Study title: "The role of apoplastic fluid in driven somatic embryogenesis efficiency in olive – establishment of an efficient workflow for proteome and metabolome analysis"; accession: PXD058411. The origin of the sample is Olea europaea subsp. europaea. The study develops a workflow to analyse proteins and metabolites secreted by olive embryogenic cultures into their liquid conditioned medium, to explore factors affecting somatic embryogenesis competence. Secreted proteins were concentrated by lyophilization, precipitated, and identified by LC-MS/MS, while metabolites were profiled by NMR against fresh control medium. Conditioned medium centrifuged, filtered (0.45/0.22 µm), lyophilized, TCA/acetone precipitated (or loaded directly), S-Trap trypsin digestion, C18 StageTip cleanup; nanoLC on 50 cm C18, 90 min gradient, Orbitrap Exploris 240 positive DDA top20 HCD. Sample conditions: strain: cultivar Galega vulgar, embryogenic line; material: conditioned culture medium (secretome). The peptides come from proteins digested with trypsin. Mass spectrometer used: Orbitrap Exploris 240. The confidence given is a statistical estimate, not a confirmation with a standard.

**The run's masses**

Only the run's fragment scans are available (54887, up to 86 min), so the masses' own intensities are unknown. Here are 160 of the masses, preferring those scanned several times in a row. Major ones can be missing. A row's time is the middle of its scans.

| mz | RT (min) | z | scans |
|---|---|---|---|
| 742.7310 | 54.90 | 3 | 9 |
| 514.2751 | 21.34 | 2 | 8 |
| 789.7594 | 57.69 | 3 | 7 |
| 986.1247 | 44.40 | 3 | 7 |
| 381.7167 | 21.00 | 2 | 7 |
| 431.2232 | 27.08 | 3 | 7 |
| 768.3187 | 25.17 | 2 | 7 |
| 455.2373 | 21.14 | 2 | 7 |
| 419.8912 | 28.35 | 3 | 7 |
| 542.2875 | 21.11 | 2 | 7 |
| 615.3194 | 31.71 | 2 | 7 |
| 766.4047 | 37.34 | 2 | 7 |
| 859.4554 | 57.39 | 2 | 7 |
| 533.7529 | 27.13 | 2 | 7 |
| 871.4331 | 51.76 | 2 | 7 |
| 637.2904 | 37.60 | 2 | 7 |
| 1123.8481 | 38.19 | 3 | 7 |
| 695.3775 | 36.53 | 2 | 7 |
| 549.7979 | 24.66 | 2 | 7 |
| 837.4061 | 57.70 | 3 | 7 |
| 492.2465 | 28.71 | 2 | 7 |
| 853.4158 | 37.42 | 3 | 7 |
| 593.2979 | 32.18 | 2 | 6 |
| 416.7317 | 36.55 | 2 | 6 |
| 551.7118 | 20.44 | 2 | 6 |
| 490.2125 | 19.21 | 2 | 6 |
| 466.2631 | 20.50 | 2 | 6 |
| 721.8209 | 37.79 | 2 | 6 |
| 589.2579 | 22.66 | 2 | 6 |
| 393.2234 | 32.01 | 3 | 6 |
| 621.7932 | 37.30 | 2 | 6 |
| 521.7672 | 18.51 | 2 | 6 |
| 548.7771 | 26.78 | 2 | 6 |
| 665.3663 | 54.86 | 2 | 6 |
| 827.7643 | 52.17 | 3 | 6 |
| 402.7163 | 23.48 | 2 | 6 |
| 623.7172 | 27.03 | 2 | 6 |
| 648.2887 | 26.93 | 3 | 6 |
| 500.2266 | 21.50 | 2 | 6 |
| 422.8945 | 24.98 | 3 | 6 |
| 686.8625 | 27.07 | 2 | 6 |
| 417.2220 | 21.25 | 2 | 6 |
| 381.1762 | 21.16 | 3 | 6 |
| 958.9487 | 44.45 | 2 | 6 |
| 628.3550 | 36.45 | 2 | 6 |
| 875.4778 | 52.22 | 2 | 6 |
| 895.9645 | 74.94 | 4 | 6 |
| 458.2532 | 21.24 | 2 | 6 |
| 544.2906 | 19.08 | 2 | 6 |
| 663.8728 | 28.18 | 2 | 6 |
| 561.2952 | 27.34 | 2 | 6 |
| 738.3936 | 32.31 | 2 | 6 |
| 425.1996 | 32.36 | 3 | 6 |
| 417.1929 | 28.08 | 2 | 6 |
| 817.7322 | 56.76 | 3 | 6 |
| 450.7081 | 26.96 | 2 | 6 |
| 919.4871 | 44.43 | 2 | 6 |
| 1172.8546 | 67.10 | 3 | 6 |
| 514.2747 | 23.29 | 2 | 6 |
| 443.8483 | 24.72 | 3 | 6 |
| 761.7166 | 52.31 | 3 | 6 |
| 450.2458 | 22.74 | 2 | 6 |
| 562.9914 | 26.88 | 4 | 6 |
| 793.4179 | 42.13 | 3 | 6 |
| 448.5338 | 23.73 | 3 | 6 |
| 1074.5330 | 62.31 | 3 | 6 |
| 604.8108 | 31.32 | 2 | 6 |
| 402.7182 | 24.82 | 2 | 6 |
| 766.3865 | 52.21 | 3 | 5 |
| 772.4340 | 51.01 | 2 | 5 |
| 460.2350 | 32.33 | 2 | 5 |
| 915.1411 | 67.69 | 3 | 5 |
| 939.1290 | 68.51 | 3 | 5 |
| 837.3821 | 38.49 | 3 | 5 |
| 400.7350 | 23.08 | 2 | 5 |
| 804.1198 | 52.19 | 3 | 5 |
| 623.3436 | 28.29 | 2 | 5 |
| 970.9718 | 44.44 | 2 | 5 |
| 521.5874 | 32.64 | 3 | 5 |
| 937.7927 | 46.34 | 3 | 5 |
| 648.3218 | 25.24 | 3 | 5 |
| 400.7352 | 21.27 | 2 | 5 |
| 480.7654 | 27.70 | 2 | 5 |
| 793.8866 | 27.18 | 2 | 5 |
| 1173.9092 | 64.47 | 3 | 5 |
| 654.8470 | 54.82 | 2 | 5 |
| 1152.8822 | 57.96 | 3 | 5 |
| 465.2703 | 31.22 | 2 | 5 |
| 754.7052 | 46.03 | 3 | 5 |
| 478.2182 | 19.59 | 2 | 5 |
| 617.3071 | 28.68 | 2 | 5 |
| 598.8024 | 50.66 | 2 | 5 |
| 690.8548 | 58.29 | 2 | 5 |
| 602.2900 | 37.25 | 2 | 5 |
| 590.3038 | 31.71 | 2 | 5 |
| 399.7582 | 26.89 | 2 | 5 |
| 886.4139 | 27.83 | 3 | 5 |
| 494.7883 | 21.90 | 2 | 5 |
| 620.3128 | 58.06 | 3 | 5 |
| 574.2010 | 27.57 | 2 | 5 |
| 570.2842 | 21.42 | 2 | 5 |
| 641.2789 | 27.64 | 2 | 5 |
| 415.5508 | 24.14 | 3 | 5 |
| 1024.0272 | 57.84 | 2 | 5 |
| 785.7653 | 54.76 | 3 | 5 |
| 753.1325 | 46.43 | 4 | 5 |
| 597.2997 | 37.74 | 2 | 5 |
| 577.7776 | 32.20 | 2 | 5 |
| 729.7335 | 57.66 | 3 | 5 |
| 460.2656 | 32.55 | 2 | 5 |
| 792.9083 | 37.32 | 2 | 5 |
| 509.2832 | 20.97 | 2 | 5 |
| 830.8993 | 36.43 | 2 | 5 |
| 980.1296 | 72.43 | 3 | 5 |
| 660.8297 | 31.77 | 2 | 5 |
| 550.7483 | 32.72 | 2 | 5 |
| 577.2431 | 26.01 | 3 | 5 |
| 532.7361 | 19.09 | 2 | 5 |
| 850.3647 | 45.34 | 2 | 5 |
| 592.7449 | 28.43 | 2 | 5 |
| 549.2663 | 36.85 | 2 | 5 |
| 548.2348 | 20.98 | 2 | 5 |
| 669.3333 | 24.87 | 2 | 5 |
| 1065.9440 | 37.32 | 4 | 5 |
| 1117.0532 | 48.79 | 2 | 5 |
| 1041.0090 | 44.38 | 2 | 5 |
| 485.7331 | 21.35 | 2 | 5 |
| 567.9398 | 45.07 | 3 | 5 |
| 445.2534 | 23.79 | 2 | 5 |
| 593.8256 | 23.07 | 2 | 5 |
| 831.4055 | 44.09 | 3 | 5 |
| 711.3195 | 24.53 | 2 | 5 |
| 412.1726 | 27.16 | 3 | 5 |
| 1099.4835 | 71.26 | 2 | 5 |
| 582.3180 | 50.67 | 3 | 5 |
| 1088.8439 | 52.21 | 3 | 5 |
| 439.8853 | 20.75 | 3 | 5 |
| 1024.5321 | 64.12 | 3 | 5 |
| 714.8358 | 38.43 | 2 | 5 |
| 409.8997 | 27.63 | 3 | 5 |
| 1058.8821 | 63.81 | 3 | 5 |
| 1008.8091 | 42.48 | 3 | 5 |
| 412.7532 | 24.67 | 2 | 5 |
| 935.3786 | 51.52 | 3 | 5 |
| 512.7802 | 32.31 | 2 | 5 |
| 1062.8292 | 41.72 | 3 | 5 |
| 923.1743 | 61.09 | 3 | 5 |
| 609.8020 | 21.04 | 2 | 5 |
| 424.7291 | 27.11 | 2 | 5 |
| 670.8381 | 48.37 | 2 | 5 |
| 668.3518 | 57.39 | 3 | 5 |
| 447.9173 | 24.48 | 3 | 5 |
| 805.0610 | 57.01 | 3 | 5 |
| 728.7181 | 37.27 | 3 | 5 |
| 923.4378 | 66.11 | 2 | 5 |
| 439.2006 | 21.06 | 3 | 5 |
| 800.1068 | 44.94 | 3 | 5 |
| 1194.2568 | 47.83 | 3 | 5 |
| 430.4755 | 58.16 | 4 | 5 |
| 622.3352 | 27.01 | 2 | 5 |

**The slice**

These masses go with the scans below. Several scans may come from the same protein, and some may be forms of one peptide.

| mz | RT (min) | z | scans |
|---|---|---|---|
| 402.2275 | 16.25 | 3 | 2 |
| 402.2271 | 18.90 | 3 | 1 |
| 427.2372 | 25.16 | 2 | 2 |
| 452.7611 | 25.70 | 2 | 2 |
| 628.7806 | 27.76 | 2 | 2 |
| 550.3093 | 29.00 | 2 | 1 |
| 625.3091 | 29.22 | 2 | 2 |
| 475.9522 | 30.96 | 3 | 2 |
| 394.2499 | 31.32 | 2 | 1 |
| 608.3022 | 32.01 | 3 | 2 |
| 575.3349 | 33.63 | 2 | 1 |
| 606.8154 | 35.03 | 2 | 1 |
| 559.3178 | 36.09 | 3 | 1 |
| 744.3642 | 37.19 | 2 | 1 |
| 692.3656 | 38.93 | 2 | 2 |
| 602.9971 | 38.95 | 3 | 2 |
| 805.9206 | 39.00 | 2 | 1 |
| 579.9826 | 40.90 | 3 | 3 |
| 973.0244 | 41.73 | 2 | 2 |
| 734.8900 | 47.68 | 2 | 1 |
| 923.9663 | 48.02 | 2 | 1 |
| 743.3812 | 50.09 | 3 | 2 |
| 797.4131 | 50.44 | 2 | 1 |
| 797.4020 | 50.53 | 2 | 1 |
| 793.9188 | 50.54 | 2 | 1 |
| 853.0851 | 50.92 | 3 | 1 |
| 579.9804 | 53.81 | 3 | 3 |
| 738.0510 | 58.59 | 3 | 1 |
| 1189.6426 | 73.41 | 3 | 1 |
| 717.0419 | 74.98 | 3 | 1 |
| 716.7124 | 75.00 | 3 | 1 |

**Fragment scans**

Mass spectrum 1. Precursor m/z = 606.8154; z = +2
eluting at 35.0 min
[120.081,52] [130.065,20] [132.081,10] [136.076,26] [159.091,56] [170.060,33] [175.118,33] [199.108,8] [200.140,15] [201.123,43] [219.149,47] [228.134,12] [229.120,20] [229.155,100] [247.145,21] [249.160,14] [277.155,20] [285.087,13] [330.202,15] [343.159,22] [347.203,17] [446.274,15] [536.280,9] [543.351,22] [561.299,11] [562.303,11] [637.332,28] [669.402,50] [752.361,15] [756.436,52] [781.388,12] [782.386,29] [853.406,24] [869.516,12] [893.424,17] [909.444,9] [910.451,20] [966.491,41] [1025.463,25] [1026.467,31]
Sequence: FVLTDTPYTR
Estimated confidence: probable
Protein: Laccase (OLEA9_A100074, A0A8S0SQ72)
Peak assignments:
* 120.081 = F immonium
* 219.149 = a2
* 966.491 = y8
* 175.118 = y1
* 637.332 = y5
* 136.076 = Y immonium
* 853.406 = y7
* 247.145 = b2
* 752.361 = y6
* 536.280 = y4
Probable co-eluting peptide: WDQGYDVTAR (2+, m/z 605.78): y3 347.203, y4 446.274, y5 561.299, y7 781.388, y8 909.444

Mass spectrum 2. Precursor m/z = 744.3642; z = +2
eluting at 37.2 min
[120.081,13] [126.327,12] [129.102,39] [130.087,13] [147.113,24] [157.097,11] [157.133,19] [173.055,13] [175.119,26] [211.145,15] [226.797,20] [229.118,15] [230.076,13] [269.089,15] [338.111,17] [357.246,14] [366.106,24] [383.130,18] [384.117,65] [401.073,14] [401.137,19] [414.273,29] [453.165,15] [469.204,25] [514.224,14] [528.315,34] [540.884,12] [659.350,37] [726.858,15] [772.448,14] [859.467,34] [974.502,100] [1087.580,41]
Sequence: GGDGNIDSLMNGPIK
Estimated confidence: secure
Protein: Carboxypeptidase (OLEA9_A077515, A0A8S0QF17)
Peak assignments:
* 974.502 = y9
* 384.117 = b5-NH3
* 1087.580 = y10
* 129.102 = y1-H2O
* 659.350 = y6
* 528.315 = y5
* 859.467 = y8
* 414.273 = y4
* 147.113 = y1
* 401.137 = b5
* 383.130 = b5-H2O
* 269.089 = b4-H2O
* 229.118 = internal-ID
* 211.145 = internal-PI
* 772.448 = y7
* 357.246 = y3
* 514.224 = b6
* 130.087 = y1-NH3
* 230.076 = b3
* 173.055 = internal-GD

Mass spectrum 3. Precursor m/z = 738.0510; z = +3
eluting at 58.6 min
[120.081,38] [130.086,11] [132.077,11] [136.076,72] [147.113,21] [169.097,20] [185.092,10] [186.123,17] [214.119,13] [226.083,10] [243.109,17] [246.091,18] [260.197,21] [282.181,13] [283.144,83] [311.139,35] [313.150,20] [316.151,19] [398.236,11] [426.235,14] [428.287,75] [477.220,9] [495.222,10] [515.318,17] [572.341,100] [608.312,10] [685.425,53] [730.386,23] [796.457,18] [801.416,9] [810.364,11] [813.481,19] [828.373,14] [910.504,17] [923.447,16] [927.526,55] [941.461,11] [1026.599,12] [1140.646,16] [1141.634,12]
Sequence: YFTTLSDLMNVNQLGSPAIK
Estimated confidence: secure
Protein: LysM domain-containing protein (OLEA9_A119942, A0A8S0RU17)
Peak assignments:
* 572.341 = y6
* 283.144 = a2
* 428.287 = y4
* 136.076 = Y immonium
* 927.526 = y9
* 685.425 = y7
* 120.081 = F immonium
* 311.139 = b2
* 260.197 = y2
* 147.113 = y1
* 169.097 = internal-PA
* 313.150 = internal-GSPA
* 813.481 = y8
* 316.151 = internal-LSD
* 246.091 = internal-MN
* 796.457 = y8-NH3
* 515.318 = y5
* 243.109 = internal-NQ
* 910.504 = y9-NH3
* 186.123 = internal-NV-CO
* 923.447 = b8-H2O
* 1140.646 = y11
* 828.373 = b7
* 282.181 = internal-PAI
* 214.119 = internal-NV
* 1026.599 = y10
* 130.086 = y1-NH3
* 810.364 = b7-H2O
* 398.236 = y8-H2O++
* 941.461 = b8
* 185.092 = internal-SP
* 608.312 = b5-H2O
* 495.222 = b4-H2O

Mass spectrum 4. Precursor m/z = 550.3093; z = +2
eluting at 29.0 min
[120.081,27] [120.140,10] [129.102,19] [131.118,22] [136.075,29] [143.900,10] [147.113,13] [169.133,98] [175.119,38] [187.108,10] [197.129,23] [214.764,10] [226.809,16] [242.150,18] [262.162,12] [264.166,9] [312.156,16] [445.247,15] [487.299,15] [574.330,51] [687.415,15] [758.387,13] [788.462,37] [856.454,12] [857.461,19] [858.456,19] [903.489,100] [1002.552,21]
Sequence: PVDTLSGIAAR
Estimated confidence: secure
Protein: LysM domain-containing protein (OLEA9_A119942, A0A8S0RU17)
Peak assignments:
* 903.489 = y9
* 169.133 = a2
* 574.330 = y6
* 175.119 = y1
* 788.462 = y8
* 197.129 = b2
* 1002.552 = y10
* 242.150 = internal-GIA
* 312.156 = b3
* 687.415 = y7
* 487.299 = y5

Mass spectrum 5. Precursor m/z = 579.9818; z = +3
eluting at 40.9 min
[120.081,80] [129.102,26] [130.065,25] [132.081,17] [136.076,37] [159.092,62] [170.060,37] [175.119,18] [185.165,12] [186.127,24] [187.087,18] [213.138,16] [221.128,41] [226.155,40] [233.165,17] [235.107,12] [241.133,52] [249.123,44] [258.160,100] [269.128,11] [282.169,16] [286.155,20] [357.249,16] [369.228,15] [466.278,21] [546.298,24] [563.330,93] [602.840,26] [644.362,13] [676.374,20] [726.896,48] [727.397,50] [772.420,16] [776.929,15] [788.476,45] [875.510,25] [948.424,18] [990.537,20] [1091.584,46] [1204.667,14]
Sequence: WVTFITDSPKPPPPR
Estimated confidence: secure
Protein: Probable 6-phosphogluconolactonase (OLEA9_A106183, A0A8S0UHM9)
Peak assignments:
* 258.160 = a2
* 563.330 = y5
* 120.081 = F immonium
* 159.092 = W immonium
* 727.397 = y13++ isotope
* 726.896 = y13++
* 1091.584 = y10
* 788.476 = y7
* 249.123 = internal-TF
* 221.128 = internal-TF-CO
* 226.155 = internal-PK
* 602.840 = y11++
* 875.510 = y8
* 546.298 = y10++
* 466.278 = y4
* 990.537 = y9
* 286.155 = b2
* 676.374 = y12++
* 175.119 = y1
* 282.169 = y5++
* 369.228 = y3
* 1204.667 = y11

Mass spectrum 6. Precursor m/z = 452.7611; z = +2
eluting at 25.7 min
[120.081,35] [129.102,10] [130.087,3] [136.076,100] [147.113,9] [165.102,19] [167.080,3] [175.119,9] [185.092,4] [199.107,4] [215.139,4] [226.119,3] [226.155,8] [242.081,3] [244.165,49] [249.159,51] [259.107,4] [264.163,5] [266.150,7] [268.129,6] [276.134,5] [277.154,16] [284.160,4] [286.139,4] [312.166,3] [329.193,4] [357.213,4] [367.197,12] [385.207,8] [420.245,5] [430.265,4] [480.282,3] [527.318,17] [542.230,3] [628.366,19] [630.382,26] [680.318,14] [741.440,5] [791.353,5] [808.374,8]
Sequence: YLTPSVPK
Estimated confidence: secure
Protein: Berberine bridge enzyme-like 15 (OLEA9_A115421, A0A8S0QCY1)
Peak assignments:
* 136.076 = Y immonium
* 249.159 = a2
* 244.165 = y2
* 628.366 = y6
* 527.318 = y5
* 277.154 = b2
* 129.102 = y1-H2O
* 147.113 = y1
* 385.207 = internal-TPSV
* 226.155 = y2-H2O
* 266.150 = internal-PSV-H2O
* 268.129 = internal-TPS-H2O
* 264.163 = y5++
* 430.265 = y4
* 284.160 = internal-PSV
* 286.139 = internal-TPS
* 199.107 = internal-TP
* 215.139 = internal-LT
* 185.092 = internal-PS
* 130.087 = y1-NH3
* 167.080 = internal-PS-H2O

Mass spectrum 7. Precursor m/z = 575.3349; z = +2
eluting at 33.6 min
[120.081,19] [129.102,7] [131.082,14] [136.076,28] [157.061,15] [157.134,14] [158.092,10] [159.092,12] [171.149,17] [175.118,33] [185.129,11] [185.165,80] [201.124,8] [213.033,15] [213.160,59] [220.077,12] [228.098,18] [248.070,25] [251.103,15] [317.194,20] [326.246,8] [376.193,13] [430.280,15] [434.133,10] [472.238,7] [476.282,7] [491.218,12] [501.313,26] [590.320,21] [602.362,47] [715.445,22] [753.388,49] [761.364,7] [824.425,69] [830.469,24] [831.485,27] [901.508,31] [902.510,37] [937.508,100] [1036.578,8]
Sequence: LVLAYNTISR
Estimated confidence: secure
Protein: Sialidase domain-containing protein (OLEA9_A077871, A0A8S0PHG3)
Peak assignments:
* 937.508 = y8
* 185.165 = a2
* 824.425 = y7
* 213.160 = b2
* 753.388 = y6
* 175.118 = y1
* 136.076 = Y immonium
* 590.320 = y5
* 157.134 = internal-LA-CO
* 185.129 = internal-LA
* 158.092 = y1-NH3
* 201.124 = internal-IS
* 326.246 = b3
* 1036.578 = y9
* 476.282 = y4

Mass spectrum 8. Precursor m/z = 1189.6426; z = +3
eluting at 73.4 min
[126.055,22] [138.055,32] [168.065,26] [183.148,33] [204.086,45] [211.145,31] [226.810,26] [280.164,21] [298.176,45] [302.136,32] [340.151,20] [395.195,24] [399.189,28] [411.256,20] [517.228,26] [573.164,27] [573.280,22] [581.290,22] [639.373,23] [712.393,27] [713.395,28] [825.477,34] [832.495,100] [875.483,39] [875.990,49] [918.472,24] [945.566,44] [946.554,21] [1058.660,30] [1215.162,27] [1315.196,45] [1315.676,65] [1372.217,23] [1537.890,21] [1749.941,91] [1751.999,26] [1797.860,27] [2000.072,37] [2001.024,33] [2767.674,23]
Sequence: SVDPISLLLSNSIDISYPDVENHILPSQLFLK
Estimated confidence: probable
Protein: LysM domain-containing protein (OLEA9_A119942, A0A8S0RU17)
Peak assignments:
* 832.495 = y7
* 1749.941 = y15
* 875.990 = y15++ isotope
* 1315.196 = y23++
* 298.176 = internal-PIS
* 945.566 = y8
* 875.483 = y15++
* 2000.072 = y17
* 825.477 = b8
* 183.148 = internal-PI-CO
* 302.136 = b3
* 211.145 = internal-PI
* 1058.660 = y9
* 399.189 = b4
* 712.393 = b7
* 581.290 = b6-H2O
* 1537.890 = y13

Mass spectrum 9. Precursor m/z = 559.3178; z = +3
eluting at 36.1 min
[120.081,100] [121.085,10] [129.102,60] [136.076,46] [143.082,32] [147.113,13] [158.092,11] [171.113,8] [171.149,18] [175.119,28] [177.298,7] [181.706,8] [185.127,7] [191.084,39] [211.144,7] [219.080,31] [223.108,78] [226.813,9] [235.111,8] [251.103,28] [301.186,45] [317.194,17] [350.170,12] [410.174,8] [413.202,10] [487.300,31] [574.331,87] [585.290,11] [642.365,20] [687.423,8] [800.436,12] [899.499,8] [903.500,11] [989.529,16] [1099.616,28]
Against scan 4, this peptide measures about 576.33 Da heavier. Recurring here: scan 4's y1, y5, y6, y7 and y9.
Sequence: SYVVKPVDTLSGIAAR
Estimated confidence: secure
Protein: LysM domain-containing protein (OLEA9_A119942, A0A8S0RU17)
Peak assignments:
* 574.331 = y6
* 223.108 = a2
* 136.076 = Y immonium
* 143.082 = internal-AA
* 487.300 = y5
* 251.103 = b2
* 175.119 = y1
* 1099.616 = y11
* 317.194 = y3
* 989.529 = b9
* 350.170 = b3
* 903.500 = y9
* 158.092 = y1-NH3
* 413.202 = internal-PVDT
* 687.423 = y7
* 171.113 = internal-GI
* 185.127 = internal-IA

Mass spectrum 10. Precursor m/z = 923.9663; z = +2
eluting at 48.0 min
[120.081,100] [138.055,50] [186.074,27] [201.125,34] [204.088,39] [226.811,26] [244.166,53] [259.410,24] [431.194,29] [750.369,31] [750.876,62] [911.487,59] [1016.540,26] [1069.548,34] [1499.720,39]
Sequence: VTFPGFEGTPDEVLNPK
Estimated confidence: probable
Protein: methionine--tRNA ligase (OLEA9_A105213, A0A8S0ST53)
Peak assignments:
* 120.081 = F immonium
* 911.487 = y8
* 244.166 = y2
* 1499.720 = y14
* 201.125 = b2
* 1069.548 = y10
* 750.369 = y14++
* 431.194 = internal-PGFE

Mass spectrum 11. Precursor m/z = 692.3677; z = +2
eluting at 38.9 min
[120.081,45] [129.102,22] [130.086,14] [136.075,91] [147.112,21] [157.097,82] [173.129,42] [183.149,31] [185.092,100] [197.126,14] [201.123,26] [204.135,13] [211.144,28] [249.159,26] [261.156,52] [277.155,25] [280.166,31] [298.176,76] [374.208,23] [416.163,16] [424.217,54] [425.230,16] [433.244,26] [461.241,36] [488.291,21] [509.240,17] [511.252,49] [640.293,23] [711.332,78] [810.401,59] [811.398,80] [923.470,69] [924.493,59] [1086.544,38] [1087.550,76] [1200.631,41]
Sequence: SPLYLVAESYGGK
Estimated confidence: probable
Protein: Carboxypeptidase (OLEA9_A077515, A0A8S0QF17)
Peak assignments:
* 185.092 = b2
* 136.075 = Y immonium
* 157.097 = a2
* 711.332 = y7
* 298.176 = b3
* 923.470 = y9
* 810.401 = y8
* 424.217 = y4
* 261.156 = y3
* 511.252 = y5
* 1086.544 = y10
* 461.241 = b4
* 183.149 = internal-PL-CO
* 280.166 = b3-H2O
* 211.144 = internal-PL
* 433.244 = a4
* 249.159 = internal-LY-CO
* 277.155 = internal-LY
* 640.293 = y6
* 374.208 = internal-PLY
* 129.102 = y1-H2O
* 147.112 = y1
* 130.086 = y1-NH3
* 204.135 = y2

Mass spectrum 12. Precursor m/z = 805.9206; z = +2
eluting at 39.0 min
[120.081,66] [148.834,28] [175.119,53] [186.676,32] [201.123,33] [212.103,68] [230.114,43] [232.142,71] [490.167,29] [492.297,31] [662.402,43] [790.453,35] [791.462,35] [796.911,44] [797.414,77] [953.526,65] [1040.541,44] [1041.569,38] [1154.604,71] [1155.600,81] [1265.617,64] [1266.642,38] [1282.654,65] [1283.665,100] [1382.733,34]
Sequence: QTVQNSYQGLFLGR
Estimated confidence: secure
Protein: Berberine bridge enzyme-like 15 (OLEA9_A115421, A0A8S0QCY1)
Peak assignments:
* 1283.665 = y11 isotope
* 1155.600 = y10 isotope
* 797.414 = parent-NH3++
* 232.142 = y2
* 1154.604 = y10
* 212.103 = b2-H2O
* 120.081 = F immonium
* 953.526 = y8
* 1282.654 = y11
* 1265.617 = y11-NH3
* 175.119 = y1
* 1040.541 = y9
* 796.911 = parent-H2O++
* 230.114 = b2
* 662.402 = y6
* 791.462 = y7 isotope
* 790.453 = y7
* 201.123 = internal-TV
* 492.297 = y4

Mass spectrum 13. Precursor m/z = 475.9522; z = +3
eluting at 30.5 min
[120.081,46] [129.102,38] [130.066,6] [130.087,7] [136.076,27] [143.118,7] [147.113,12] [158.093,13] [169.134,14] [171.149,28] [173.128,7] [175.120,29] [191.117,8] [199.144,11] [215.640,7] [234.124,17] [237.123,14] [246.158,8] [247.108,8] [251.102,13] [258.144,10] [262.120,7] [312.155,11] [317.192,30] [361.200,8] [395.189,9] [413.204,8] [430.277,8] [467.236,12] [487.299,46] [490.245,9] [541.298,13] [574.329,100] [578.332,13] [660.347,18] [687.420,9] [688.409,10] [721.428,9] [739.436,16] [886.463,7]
Compared with scan 9, this peptide measures about 250.10 Da lighter. Shared peaks include that scan's y1, y3, y5, y6 and y7. Moved by the same mass: that scan's b9 to 739.436 (b7 here).
Sequence: VVKPVDTLSGIAAR
Estimated confidence: secure
Protein: LysM domain-containing protein (OLEA9_A119942, A0A8S0RU17)
Peak assignments:
* 574.329 = y6
* 487.299 = y5
* 317.192 = y3
* 175.120 = y1
* 171.149 = a2
* 739.436 = b7
* 158.093 = y1-NH3
* 541.298 = y11-H2O++
* 199.144 = b2
* 312.155 = internal-PVD
* 258.144 = internal-LSG
* 721.428 = b7-H2O
* 687.420 = y7
* 413.204 = internal-PVDT
* 430.277 = y4
* 246.158 = y2
* 215.640 = y4++
* 886.463 = y9-NH3

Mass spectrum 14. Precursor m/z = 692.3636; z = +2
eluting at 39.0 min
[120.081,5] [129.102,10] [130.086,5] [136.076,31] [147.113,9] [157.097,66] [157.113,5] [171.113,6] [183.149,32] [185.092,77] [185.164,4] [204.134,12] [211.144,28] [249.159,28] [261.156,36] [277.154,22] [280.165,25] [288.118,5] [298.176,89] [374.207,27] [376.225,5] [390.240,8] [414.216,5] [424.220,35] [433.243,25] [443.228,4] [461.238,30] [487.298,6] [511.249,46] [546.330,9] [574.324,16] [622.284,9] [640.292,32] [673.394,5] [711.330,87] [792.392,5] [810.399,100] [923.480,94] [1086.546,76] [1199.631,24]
The same precursor as scan 11 and at about the same time. Shared peaks include that scan's y3, y4, y5, y6, y7, y8, y9 and y10.
Sequence: SPLYLVAESYGGK
Estimated confidence: secure
Protein: Carboxypeptidase (OLEA9_A077515, A0A8S0QF17)
Peak assignments:
* 810.399 = y8
* 923.480 = y9
* 298.176 = b3
* 711.330 = y7
* 185.092 = b2
* 1086.546 = y10
* 157.097 = a2
* 511.249 = y5
* 261.156 = y3
* 424.220 = y4
* 183.149 = internal-PL-CO
* 640.292 = y6
* 136.076 = Y immonium
* 461.238 = b4
* 249.159 = internal-LY-CO
* 211.144 = internal-PL
* 374.207 = internal-PLY
* 280.165 = b3-H2O
* 433.243 = a4
* 1199.631 = y11
* 277.154 = internal-LY
* 574.324 = b5
* 204.134 = y2
* 129.102 = y1-H2O
* 622.284 = y6-H2O
* 546.330 = a5
* 147.113 = y1
* 390.240 = internal-LYL
* 171.113 = internal-VA
* 673.394 = b6
* 130.086 = y1-NH3
* 288.118 = internal-AES
* 792.392 = y8-H2O
* 376.225 = internal-YLV
* 443.228 = b4-H2O

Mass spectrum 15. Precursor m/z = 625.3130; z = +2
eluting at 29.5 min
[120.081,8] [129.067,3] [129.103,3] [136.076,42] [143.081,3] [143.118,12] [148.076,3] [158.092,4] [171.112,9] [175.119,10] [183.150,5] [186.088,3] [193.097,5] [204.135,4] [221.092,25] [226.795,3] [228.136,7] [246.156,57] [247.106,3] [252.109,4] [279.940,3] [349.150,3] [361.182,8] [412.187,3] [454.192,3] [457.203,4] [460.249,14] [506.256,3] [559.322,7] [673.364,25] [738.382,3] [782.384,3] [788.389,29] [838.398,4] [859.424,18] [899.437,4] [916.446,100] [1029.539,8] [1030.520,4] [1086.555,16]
Sequence: YGLGADNVVDAR
Estimated confidence: uncertain
Competing matches: YGIGADNVVDAR, uncertain
The I/L forms fit the peaks equally well.
Protein: Berberine bridge enzyme-like 15 (OLEA9_A115421, A0A8S0QCY1)
Peak assignments (top candidate):
* 916.446 = y9
* 246.156 = y2
* 136.076 = Y immonium
* 788.389 = y7
* 673.364 = y6
* 221.092 = b2
* 859.424 = y8
* 1086.555 = y11
* 460.249 = y4
* 143.118 = internal-GL-CO
* 175.119 = y1
* 171.112 = internal-GL
* 361.182 = y3
* 1029.539 = y10
* 559.322 = y5
* 228.136 = internal-GLG
* 193.097 = a2
* 158.092 = y1-NH3
* 129.067 = internal-GA

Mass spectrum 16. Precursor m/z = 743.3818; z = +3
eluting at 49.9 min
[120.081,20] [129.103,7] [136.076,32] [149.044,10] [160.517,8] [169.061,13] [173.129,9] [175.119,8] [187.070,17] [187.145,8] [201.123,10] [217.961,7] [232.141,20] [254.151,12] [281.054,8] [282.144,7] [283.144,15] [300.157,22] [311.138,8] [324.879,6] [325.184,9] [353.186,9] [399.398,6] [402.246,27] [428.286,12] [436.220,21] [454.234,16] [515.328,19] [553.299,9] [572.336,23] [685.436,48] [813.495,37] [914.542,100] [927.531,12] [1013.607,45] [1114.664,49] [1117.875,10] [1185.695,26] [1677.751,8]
Against scan 3, this peptide measures about 15.99 Da heavier. Recurring here: scan 3's b2, y4, y5, y6, y7, y8 and y9.
Sequence: YFTTLSDLM(ox)NVNQLGSPAIK
Estimated confidence: probable
Protein: LysM domain-containing protein (OLEA9_A119942, A0A8S0RU17)
Peak assignments:
* 685.436 = y7
* 813.495 = y8
* 136.076 = Y immonium
* 572.336 = y6
* 120.081 = F immonium
* 515.328 = y5
* 283.144 = a2
* 927.531 = y9
* 428.286 = y4
* 311.138 = b2
* 129.103 = y1-H2O
Probable co-eluting peptide: EGLATVTQGLIGLGR (2+, m/z 742.93): y1 175.119, y2 232.141, b3 300.157, y4 402.246, y9 914.542, y11 1114.664, y12 1185.695

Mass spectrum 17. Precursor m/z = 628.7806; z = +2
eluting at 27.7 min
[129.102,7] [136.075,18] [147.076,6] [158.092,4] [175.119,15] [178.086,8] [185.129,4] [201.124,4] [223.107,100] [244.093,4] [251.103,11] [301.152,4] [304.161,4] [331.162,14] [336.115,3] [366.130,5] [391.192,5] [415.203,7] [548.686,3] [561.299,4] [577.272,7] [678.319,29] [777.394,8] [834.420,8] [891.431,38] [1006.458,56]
Sequence: SYDGGVTWSER
Estimated confidence: secure
Protein: Sialidase domain-containing protein (OLEA9_A077871, A0A8S0PHG3)
Peak assignments:
* 223.107 = a2
* 1006.458 = y9
* 891.431 = y8
* 678.319 = y5
* 136.075 = Y immonium
* 175.119 = y1
* 251.103 = b2
* 777.394 = y6
* 577.272 = y4
* 391.192 = y3
* 366.130 = b3
* 304.161 = y2
* 158.092 = y1-NH3
* 201.124 = internal-VT

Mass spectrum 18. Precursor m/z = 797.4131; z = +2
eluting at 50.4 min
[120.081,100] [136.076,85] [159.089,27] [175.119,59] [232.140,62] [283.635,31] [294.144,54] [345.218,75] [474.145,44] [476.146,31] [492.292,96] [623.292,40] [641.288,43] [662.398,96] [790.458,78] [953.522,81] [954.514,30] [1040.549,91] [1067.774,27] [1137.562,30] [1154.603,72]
Against scan 12, the neutral mass is about 17.02 Da lighter. Recurring here: that scan's y1, y2, y4, y6, y7, y8, y9 and y10.
Sequence: (pyro)-QTVQNSYQGLFLGR
Estimated confidence: probable
Protein: Berberine bridge enzyme-like 15 (OLEA9_A115421, A0A8S0QCY1)
Peak assignments:
* 120.081 = F immonium
* 492.292 = y4
* 662.398 = y6
* 1040.549 = y9
* 136.076 = Y immonium
* 953.522 = y8
* 790.458 = y7
* 1154.603 = y10
* 232.140 = y2
* 175.119 = y1
* 294.144 = b3-H2O
* 641.288 = b6
* 1137.562 = y10-NH3

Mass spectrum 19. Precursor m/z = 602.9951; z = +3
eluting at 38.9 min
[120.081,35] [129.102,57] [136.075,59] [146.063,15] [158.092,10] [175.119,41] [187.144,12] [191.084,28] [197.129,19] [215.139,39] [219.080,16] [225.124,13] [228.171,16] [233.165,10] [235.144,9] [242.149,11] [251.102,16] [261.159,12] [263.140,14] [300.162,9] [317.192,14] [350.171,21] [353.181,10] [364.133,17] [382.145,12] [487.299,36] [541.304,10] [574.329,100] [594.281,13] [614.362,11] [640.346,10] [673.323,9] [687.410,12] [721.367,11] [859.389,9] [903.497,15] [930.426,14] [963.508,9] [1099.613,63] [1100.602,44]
Against scan 9, this peptide measures about 131.03 Da heavier. Shared peaks include scan 9's y1, y3, y5, y6, y7, y9 and y11. Shifted by that mass: scan 9's b2 to 382.145 (b3 here).
Sequence: MSYVVKPVDTLSGIAAR
Estimated confidence: secure
Protein: LysM domain-containing protein (OLEA9_A119942, A0A8S0RU17)
Peak assignments:
* 574.329 = y6
* 1099.613 = y11
* 136.075 = Y immonium
* 175.119 = y1
* 215.139 = internal-TL
* 487.299 = y5
* 191.084 = a2
* 350.171 = internal-SYV
* 197.129 = internal-PV
* 364.133 = b3-H2O
* 228.171 = internal-VK
* 219.080 = b2
* 251.102 = internal-SY
* 903.497 = y9
* 317.192 = y3
* 263.140 = internal-YV
* 382.145 = b3
* 187.144 = internal-TL-CO
* 687.410 = y7
* 614.362 = y12++
* 242.149 = internal-GIA
* 541.304 = y11-H2O++
* 158.092 = y1-NH3
* 235.144 = internal-YV-CO
* 300.162 = y3-NH3

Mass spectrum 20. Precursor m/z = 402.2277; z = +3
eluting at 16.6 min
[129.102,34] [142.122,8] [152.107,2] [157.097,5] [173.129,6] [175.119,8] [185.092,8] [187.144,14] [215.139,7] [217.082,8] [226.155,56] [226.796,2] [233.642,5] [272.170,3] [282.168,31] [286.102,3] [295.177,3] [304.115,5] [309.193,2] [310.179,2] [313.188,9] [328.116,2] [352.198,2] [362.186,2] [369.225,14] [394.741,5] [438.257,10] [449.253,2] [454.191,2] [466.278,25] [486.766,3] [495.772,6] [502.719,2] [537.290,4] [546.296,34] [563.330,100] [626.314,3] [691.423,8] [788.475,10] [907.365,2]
Relative to scan 5, the neutral mass is about 533.26 Da lighter. The peaks in common include scan 5's y1, y3, y4, y5, y5++, y7 and y10++.
Sequence: ITDSPKPPPPR
Estimated confidence: secure
Protein: Probable 6-phosphogluconolactonase (OLEA9_A106183, A0A8S0UHM9)
Peak assignments:
* 563.330 = y5
* 226.155 = internal-PK
* 546.296 = y10++
* 282.168 = y5++
* 466.278 = y4
* 369.225 = y3
* 187.144 = a2
* 438.257 = y8++
* 788.475 = y7
* 313.188 = internal-SPK
* 185.092 = internal-SP
* 175.119 = y1
* 217.082 = internal-TD
* 691.423 = y6
* 215.139 = b2
* 495.772 = y9++
* 394.741 = y7++
* 157.097 = internal-SP-CO
* 304.115 = internal-TDS
* 233.642 = y4++
* 537.290 = y10-H2O++
* 272.170 = y2
* 286.102 = internal-TDS-H2O
* 295.177 = internal-SPK-H2O
* 486.766 = y9-H2O++
* 352.198 = y3-NH3
* 449.253 = y4-NH3

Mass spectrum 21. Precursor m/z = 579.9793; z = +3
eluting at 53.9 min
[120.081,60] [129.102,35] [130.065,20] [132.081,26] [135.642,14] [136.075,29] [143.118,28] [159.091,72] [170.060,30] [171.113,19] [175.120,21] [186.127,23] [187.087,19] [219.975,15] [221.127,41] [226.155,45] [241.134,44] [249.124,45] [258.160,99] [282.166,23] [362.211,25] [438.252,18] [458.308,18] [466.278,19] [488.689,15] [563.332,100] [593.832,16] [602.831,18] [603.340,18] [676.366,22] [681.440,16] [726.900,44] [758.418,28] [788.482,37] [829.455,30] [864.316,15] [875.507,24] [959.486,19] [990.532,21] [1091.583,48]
The same precursor as scan 5, but 13 min later. Shared peaks include scan 5's y5++, y7, y8, y9, y10, y11++, y12++ and y13++.
Sequence: WVTFITDSPKPPPPR
Estimated confidence: secure
Protein: Probable 6-phosphogluconolactonase (OLEA9_A106183, A0A8S0UHM9)
Peak assignments:
* 563.332 = y5
* 258.160 = a2
* 159.091 = W immonium
* 120.081 = F immonium
* 1091.583 = y10
* 249.124 = internal-TF
* 226.155 = internal-PK
* 726.900 = y13++
* 221.127 = internal-TF-CO
* 788.482 = y7
* 875.507 = y8
* 282.166 = y5++
* 676.366 = y12++
* 175.120 = y1
* 990.532 = y9
* 466.278 = y4
* 602.831 = y11++
* 438.252 = y8++
* 593.832 = y11-H2O++

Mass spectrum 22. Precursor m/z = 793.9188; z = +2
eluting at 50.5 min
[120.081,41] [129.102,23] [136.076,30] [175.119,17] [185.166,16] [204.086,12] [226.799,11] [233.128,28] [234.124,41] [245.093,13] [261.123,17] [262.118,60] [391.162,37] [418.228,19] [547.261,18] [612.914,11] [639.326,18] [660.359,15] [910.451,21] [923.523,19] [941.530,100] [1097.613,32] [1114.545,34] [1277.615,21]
Sequence: NFEVGVPALLEN(deam)GVK
Estimated confidence: probable
Protein: Carboxypeptidase (OLEA9_A063525, A0A8S0RQN1)
Peak assignments:
* 941.530 = y9
* 262.118 = b2
* 234.124 = a2
* 120.081 = F immonium
* 391.162 = b3
* 1097.613 = y11
* 129.102 = y1-H2O
* 910.451 = b9-NH3
* 418.228 = y4
* 923.523 = y9-H2O
* 547.261 = b5
* 660.359 = y6
* 245.093 = b2-NH3

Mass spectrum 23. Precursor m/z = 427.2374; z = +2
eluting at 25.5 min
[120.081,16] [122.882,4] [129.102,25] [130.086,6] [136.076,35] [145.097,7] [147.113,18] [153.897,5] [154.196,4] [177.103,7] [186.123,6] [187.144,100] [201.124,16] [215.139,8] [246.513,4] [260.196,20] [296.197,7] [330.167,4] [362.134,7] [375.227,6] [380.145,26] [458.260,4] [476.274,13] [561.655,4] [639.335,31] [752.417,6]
Sequence: TLYTDLK
Estimated confidence: secure
Protein: LysM domain-containing protein (OLEA9_A119942, A0A8S0RU17)
Peak assignments:
* 187.144 = a2
* 136.076 = Y immonium
* 639.335 = y5
* 380.145 = internal-YTD
* 129.102 = y1-H2O
* 260.196 = y2
* 147.113 = y1
* 476.274 = y4
* 215.139 = b2
* 362.134 = internal-YTD-H2O
* 752.417 = y6
* 130.086 = y1-NH3
* 375.227 = y3
* 458.260 = y4-H2O
* 330.167 = internal-TDL

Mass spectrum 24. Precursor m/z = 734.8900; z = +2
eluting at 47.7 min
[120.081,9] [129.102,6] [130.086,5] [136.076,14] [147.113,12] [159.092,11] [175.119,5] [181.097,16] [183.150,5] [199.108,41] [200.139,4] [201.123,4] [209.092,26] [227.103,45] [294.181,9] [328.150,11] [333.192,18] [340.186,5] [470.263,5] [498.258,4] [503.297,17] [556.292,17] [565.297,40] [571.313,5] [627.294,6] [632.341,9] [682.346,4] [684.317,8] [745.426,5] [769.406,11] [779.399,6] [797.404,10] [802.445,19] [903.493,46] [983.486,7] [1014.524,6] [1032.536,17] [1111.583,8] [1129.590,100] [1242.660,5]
Sequence: EPIPETGLEGLWK
Estimated confidence: uncertain
Competing matches: EPIPETGIEGLWK, uncertain
The I/L forms fit the peaks equally well.
Protein: Berberine bridge enzyme-like 15 (OLEA9_A115421, A0A8S0QCY1)
Peak assignments (top candidate):
* 1129.590 = y10
* 903.493 = y8
* 227.103 = b2
* 199.108 = a2
* 565.297 = y10++
* 209.092 = b2-H2O
* 802.445 = y7
* 333.192 = y2
* 556.292 = y10-H2O++
* 1032.536 = y9
* 503.297 = y4
* 147.113 = y1
* 159.092 = W immonium
* 328.150 = internal-PET
* 632.341 = y5
* 1111.583 = y10-H2O
* 129.102 = y1-H2O
* 627.294 = internal-PETGLE
* 1014.524 = y9-H2O
* 130.086 = y1-NH3
* 340.186 = b3
* 745.426 = y6
* 498.258 = internal-PETGL

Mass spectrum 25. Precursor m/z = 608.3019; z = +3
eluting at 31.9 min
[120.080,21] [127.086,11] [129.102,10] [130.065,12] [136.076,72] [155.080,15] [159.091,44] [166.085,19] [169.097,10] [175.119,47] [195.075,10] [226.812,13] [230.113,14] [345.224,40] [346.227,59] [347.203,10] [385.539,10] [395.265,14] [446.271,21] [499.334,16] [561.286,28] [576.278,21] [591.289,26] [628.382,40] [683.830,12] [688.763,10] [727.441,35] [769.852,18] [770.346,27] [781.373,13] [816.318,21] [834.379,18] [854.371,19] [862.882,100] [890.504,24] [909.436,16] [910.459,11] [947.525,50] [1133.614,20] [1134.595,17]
Sequence: TQDGSEAWGYVEVRPK with an M+1 precursor
Estimated confidence: probable
Protein: Carboxypeptidase (OLEA9_A077515, A0A8S0QF17)
Peak assignments:
* 136.076 = Y immonium
* 947.525 = y8
* 159.091 = W immonium
* 628.382 = y5
* 727.441 = y6
* 890.504 = y7
* 1133.614 = y9
* 499.334 = y4
* 230.113 = b2
* 129.102 = y1-H2O

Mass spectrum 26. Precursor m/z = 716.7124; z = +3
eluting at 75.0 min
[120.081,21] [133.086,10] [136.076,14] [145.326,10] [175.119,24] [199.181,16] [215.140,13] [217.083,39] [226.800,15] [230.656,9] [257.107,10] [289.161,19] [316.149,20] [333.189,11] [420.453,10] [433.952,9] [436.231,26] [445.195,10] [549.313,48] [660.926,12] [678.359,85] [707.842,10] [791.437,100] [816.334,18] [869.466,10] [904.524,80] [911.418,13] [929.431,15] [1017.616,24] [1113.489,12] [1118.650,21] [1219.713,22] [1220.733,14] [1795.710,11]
Sequence: TDVEAANDLTTLLIEIFNR
Estimated confidence: secure
Protein: Carboxypeptidase (OLEA9_A077515, A0A8S0QF17)
Peak assignments:
* 791.437 = y6
* 678.359 = y5
* 904.524 = y7
* 549.313 = y4
* 217.083 = b2
* 436.231 = y3
* 175.119 = y1
* 1017.616 = y8
* 1219.713 = y10
* 1118.650 = y9
* 120.081 = F immonium
* 316.149 = b3
* 289.161 = y2
* 816.334 = b8
* 929.431 = b9
* 215.140 = internal-LT
* 911.418 = b9-H2O
* 1113.489 = b11-H2O
* 445.195 = b4

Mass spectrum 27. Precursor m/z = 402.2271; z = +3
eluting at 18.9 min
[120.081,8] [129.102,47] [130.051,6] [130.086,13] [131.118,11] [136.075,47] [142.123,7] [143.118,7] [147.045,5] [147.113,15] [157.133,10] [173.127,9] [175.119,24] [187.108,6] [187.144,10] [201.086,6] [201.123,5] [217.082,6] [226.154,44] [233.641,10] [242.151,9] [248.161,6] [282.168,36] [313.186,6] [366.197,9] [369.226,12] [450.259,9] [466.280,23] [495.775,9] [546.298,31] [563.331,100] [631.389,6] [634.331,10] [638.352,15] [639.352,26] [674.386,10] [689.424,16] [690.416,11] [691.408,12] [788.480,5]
The same precursor as scan 20, but 2 min later. Recurring here: scan 20's y3, y4, y4++, y5, y5++, y7, y9++ and y10++.
Sequence: ITDSPKPPPPR
Estimated confidence: secure
Protein: Probable 6-phosphogluconolactonase (OLEA9_A106183, A0A8S0UHM9)
Peak assignments:
* 563.331 = y5
* 226.154 = internal-PK
* 282.168 = y5++
* 546.298 = y10++
* 175.119 = y1
* 466.280 = y4
* 369.226 = y3
* 674.386 = y6-NH3
* 187.144 = a2
* 233.641 = y4++
* 495.775 = y9++
* 217.082 = internal-TD
* 313.186 = internal-SPK
* 788.480 = y7

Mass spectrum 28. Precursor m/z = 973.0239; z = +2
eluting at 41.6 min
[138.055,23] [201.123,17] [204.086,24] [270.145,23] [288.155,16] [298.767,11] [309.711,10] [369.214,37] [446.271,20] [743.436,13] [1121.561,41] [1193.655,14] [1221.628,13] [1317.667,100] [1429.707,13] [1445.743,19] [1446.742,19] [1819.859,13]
Sequence: SLSVIQPVPYQTAN(deam)GTIR
Estimated confidence: probable
Protein: Sialidase domain-containing protein (OLEA9_A077871, A0A8S0PHG3)
Peak assignments:
* 1317.667 = y12
* 1121.561 = y10
* 369.214 = b4-H2O
* 270.145 = b3-H2O
* 446.271 = y4
* 1446.742 = y13 isotope
* 1445.743 = y13
* 201.123 = b2
* 288.155 = b3

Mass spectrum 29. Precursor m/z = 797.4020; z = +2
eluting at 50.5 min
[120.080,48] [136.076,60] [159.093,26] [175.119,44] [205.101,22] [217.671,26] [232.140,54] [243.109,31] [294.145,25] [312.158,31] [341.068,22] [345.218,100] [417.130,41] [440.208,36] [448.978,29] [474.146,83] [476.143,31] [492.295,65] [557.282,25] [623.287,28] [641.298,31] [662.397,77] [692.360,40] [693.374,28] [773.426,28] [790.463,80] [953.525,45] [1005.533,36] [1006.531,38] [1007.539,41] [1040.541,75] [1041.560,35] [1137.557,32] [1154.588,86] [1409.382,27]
The same precursor as scan 18 and at about the same time. Recurring here: scan 18's y1, y2, y4, y6, y7, y8, y9 and y10.
Sequence: (pyro)-QTVQNSYQGLFLGR
Estimated confidence: secure
Protein: Berberine bridge enzyme-like 15 (OLEA9_A115421, A0A8S0QCY1)
Peak assignments:
* 345.218 = y3
* 1154.588 = y10
* 790.463 = y7
* 662.397 = y6
* 1040.541 = y9
* 492.295 = y4
* 136.076 = Y immonium
* 232.140 = y2
* 120.080 = F immonium
* 953.525 = y8
* 175.119 = y1
* 440.208 = b4
* 1137.557 = y10-NH3
* 641.298 = b6
* 243.109 = internal-QN
* 312.158 = b3
* 773.426 = y7-NH3
* 623.287 = b6-H2O
* 294.145 = b3-H2O

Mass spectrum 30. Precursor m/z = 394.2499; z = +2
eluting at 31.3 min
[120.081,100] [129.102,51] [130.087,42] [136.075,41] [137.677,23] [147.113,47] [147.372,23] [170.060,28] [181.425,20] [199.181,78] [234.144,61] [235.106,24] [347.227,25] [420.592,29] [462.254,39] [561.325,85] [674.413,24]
Sequence: LLVDLSK
Estimated confidence: probable
Protein: Berberine bridge enzyme-like 15 (OLEA9_A115421, A0A8S0QCY1)
Peak assignments:
* 561.325 = y5
* 199.181 = a2
* 234.144 = y2
* 129.102 = y1-H2O
* 147.113 = y1
* 130.087 = y1-NH3
* 462.254 = y4
* 347.227 = y3
* 674.413 = y6

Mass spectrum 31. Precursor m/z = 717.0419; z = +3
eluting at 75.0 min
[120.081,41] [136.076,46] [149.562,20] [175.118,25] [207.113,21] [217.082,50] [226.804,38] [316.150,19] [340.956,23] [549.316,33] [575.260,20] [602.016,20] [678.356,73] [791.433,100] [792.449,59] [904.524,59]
Against scan 26, this peptide measures about 0.99 Da heavier. Shared peaks include that scan's b2, b3, y1, y4, y5, y6 and y7.
Sequence: TDVEAAN(deam)DLTTLLIEIFNR
Estimated confidence: uncertain
Competing matches: TDVEAANDLTTLLIEIFNR with an M+1 precursor, uncertain
Either deamidation, or the instrument picked a heavier isotope.
Protein: Carboxypeptidase (OLEA9_A077515, A0A8S0QF17)
Peak assignments (top candidate):
* 791.433 = y6
* 678.356 = y5
* 904.524 = y7
* 217.082 = b2
* 120.081 = F immonium
* 549.316 = y4
* 175.118 = y1
* 316.150 = b3

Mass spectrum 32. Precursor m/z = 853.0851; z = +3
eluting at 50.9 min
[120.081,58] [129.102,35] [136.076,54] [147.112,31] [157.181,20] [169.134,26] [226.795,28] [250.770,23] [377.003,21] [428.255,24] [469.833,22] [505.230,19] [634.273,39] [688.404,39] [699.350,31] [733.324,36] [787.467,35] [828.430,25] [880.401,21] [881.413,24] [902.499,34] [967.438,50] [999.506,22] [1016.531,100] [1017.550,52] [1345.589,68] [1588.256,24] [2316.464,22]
Sequence: KADLLFVDNPVGTGYSFVEQDDK
Estimated confidence: secure
Protein: Carboxypeptidase (OLEA9_A077515, A0A8S0QF17)
Peak assignments:
* 1016.531 = b9
* 1345.589 = y12
* 120.081 = F immonium
* 136.076 = Y immonium
* 967.438 = y8
* 634.273 = y5
* 688.404 = b6
* 733.324 = y6
* 129.102 = y1-H2O
* 787.467 = b7
* 902.499 = b8
* 147.112 = y1
* 428.255 = b4
* 999.506 = b9-NH3
* 880.401 = y7
* 505.230 = y4

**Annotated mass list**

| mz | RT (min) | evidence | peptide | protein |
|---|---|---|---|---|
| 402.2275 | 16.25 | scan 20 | ITDSPKPPPPR | Probable 6-phosphogluconolactonase (A0A8S0UHM9) |
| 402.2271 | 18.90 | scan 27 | ITDSPKPPPPR | Probable 6-phosphogluconolactonase (A0A8S0UHM9) |
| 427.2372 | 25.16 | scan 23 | TLYTDLK | LysM domain-containing protein (A0A8S0RU17) |
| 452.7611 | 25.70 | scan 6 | YLTPSVPK | Berberine bridge enzyme-like 15 (A0A8S0QCY1) |
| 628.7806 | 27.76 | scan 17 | SYDGGVTWSER | Sialidase domain-containing protein (A0A8S0PHG3) |
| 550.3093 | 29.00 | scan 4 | PVDTLSGIAAR | LysM domain-containing protein (A0A8S0RU17) |
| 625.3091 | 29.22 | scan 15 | YGLGADNVVDAR (I or L uncertain) | Berberine bridge enzyme-like 15 (A0A8S0QCY1) |
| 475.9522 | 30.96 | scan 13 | VVKPVDTLSGIAAR | LysM domain-containing protein (A0A8S0RU17) |
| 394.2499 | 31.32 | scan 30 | LLVDLSK | Berberine bridge enzyme-like 15 (A0A8S0QCY1) |
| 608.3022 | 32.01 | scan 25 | TQDGSEAWGYVEVRPK with an M+1 precursor | Carboxypeptidase (A0A8S0QF17) |
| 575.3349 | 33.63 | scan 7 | LVLAYNTISR | Sialidase domain-containing protein (A0A8S0PHG3) |
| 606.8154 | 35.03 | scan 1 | FVLTDTPYTR | Laccase (A0A8S0SQ72) |
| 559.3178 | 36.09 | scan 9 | SYVVKPVDTLSGIAAR | LysM domain-containing protein (A0A8S0RU17) |
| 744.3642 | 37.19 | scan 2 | GGDGNIDSLMNGPIK | Carboxypeptidase (A0A8S0QF17) |
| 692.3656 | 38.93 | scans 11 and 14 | SPLYLVAESYGGK | Carboxypeptidase (A0A8S0QF17) |
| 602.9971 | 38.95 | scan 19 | MSYVVKPVDTLSGIAAR | LysM domain-containing protein (A0A8S0RU17) |
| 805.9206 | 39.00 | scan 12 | QTVQNSYQGLFLGR | Berberine bridge enzyme-like 15 (A0A8S0QCY1) |
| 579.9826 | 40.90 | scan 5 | WVTFITDSPKPPPPR | Probable 6-phosphogluconolactonase (A0A8S0UHM9) |
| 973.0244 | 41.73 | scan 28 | SLSVIQPVPYQTAN(deam)GTIR | Sialidase domain-containing protein (A0A8S0PHG3) |
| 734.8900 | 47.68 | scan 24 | EPIPETGLEGLWK (I or L uncertain) | Berberine bridge enzyme-like 15 (A0A8S0QCY1) |
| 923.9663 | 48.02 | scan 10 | VTFPGFEGTPDEVLNPK | methionine--tRNA ligase (A0A8S0ST53) |
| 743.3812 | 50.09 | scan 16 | YFTTLSDLM(ox)NVNQLGSPAIK | LysM domain-containing protein (A0A8S0RU17) |
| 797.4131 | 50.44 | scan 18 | (pyro)-QTVQNSYQGLFLGR | Berberine bridge enzyme-like 15 (A0A8S0QCY1) |
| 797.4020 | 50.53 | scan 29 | (pyro)-QTVQNSYQGLFLGR | Berberine bridge enzyme-like 15 (A0A8S0QCY1) |
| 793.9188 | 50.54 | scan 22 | NFEVGVPALLEN(deam)GVK | Carboxypeptidase (A0A8S0RQN1) |
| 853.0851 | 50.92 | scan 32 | KADLLFVDNPVGTGYSFVEQDDK | Carboxypeptidase (A0A8S0QF17) |
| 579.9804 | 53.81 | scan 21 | WVTFITDSPKPPPPR | Probable 6-phosphogluconolactonase (A0A8S0UHM9) |
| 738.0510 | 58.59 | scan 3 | YFTTLSDLMNVNQLGSPAIK | LysM domain-containing protein (A0A8S0RU17) |
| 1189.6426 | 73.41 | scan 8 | SVDPISLLLSNSIDISYPDVENHILPSQLFLK | LysM domain-containing protein (A0A8S0RU17) |
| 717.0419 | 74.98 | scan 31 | TDVEAAN(deam)DLTTLLIEIFNR (uncertain) | Carboxypeptidase (A0A8S0QF17) |
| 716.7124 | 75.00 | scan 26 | TDVEAANDLTTLLIEIFNR | Carboxypeptidase (A0A8S0QF17) |

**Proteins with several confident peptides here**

- Scans 2, 11, 14, 25, 26, 31 and 32: 5 peptides of Carboxypeptidase (OLEA9_A077515, A0A8S0QF17). These scans cover residues 26-41, 102-124, 130-148, 155-167 and 305-319 of its 456 residues.
- Scans 3, 4, 8, 9, 13, 16, 19 and 23: 7 peptides of LysM domain-containing protein (OLEA9_A119942, A0A8S0RU17). These scans cover residues 46-52, 61-92 and 178-214 of its 422 residues.
- Scans 5, 20, 21 and 27: 2 peptides of Probable 6-phosphogluconolactonase (OLEA9_A106183, A0A8S0UHM9). These scans cover residues 177-191 of its 257 residues.
- Scans 6, 12, 15, 18, 24, 29 and 30: 5 peptides of Berberine bridge enzyme-like 15 (OLEA9_A115421, A0A8S0QCY1). These scans cover residues 70-77, 127-133, 196-207, 302-315 and 381-393 of its 529 residues.
- Scans 7, 17 and 28: 3 peptides of Sialidase domain-containing protein (OLEA9_A077871, A0A8S0PHG3). These scans cover residues 187-197, 258-275 and 324-333 of its 436 residues.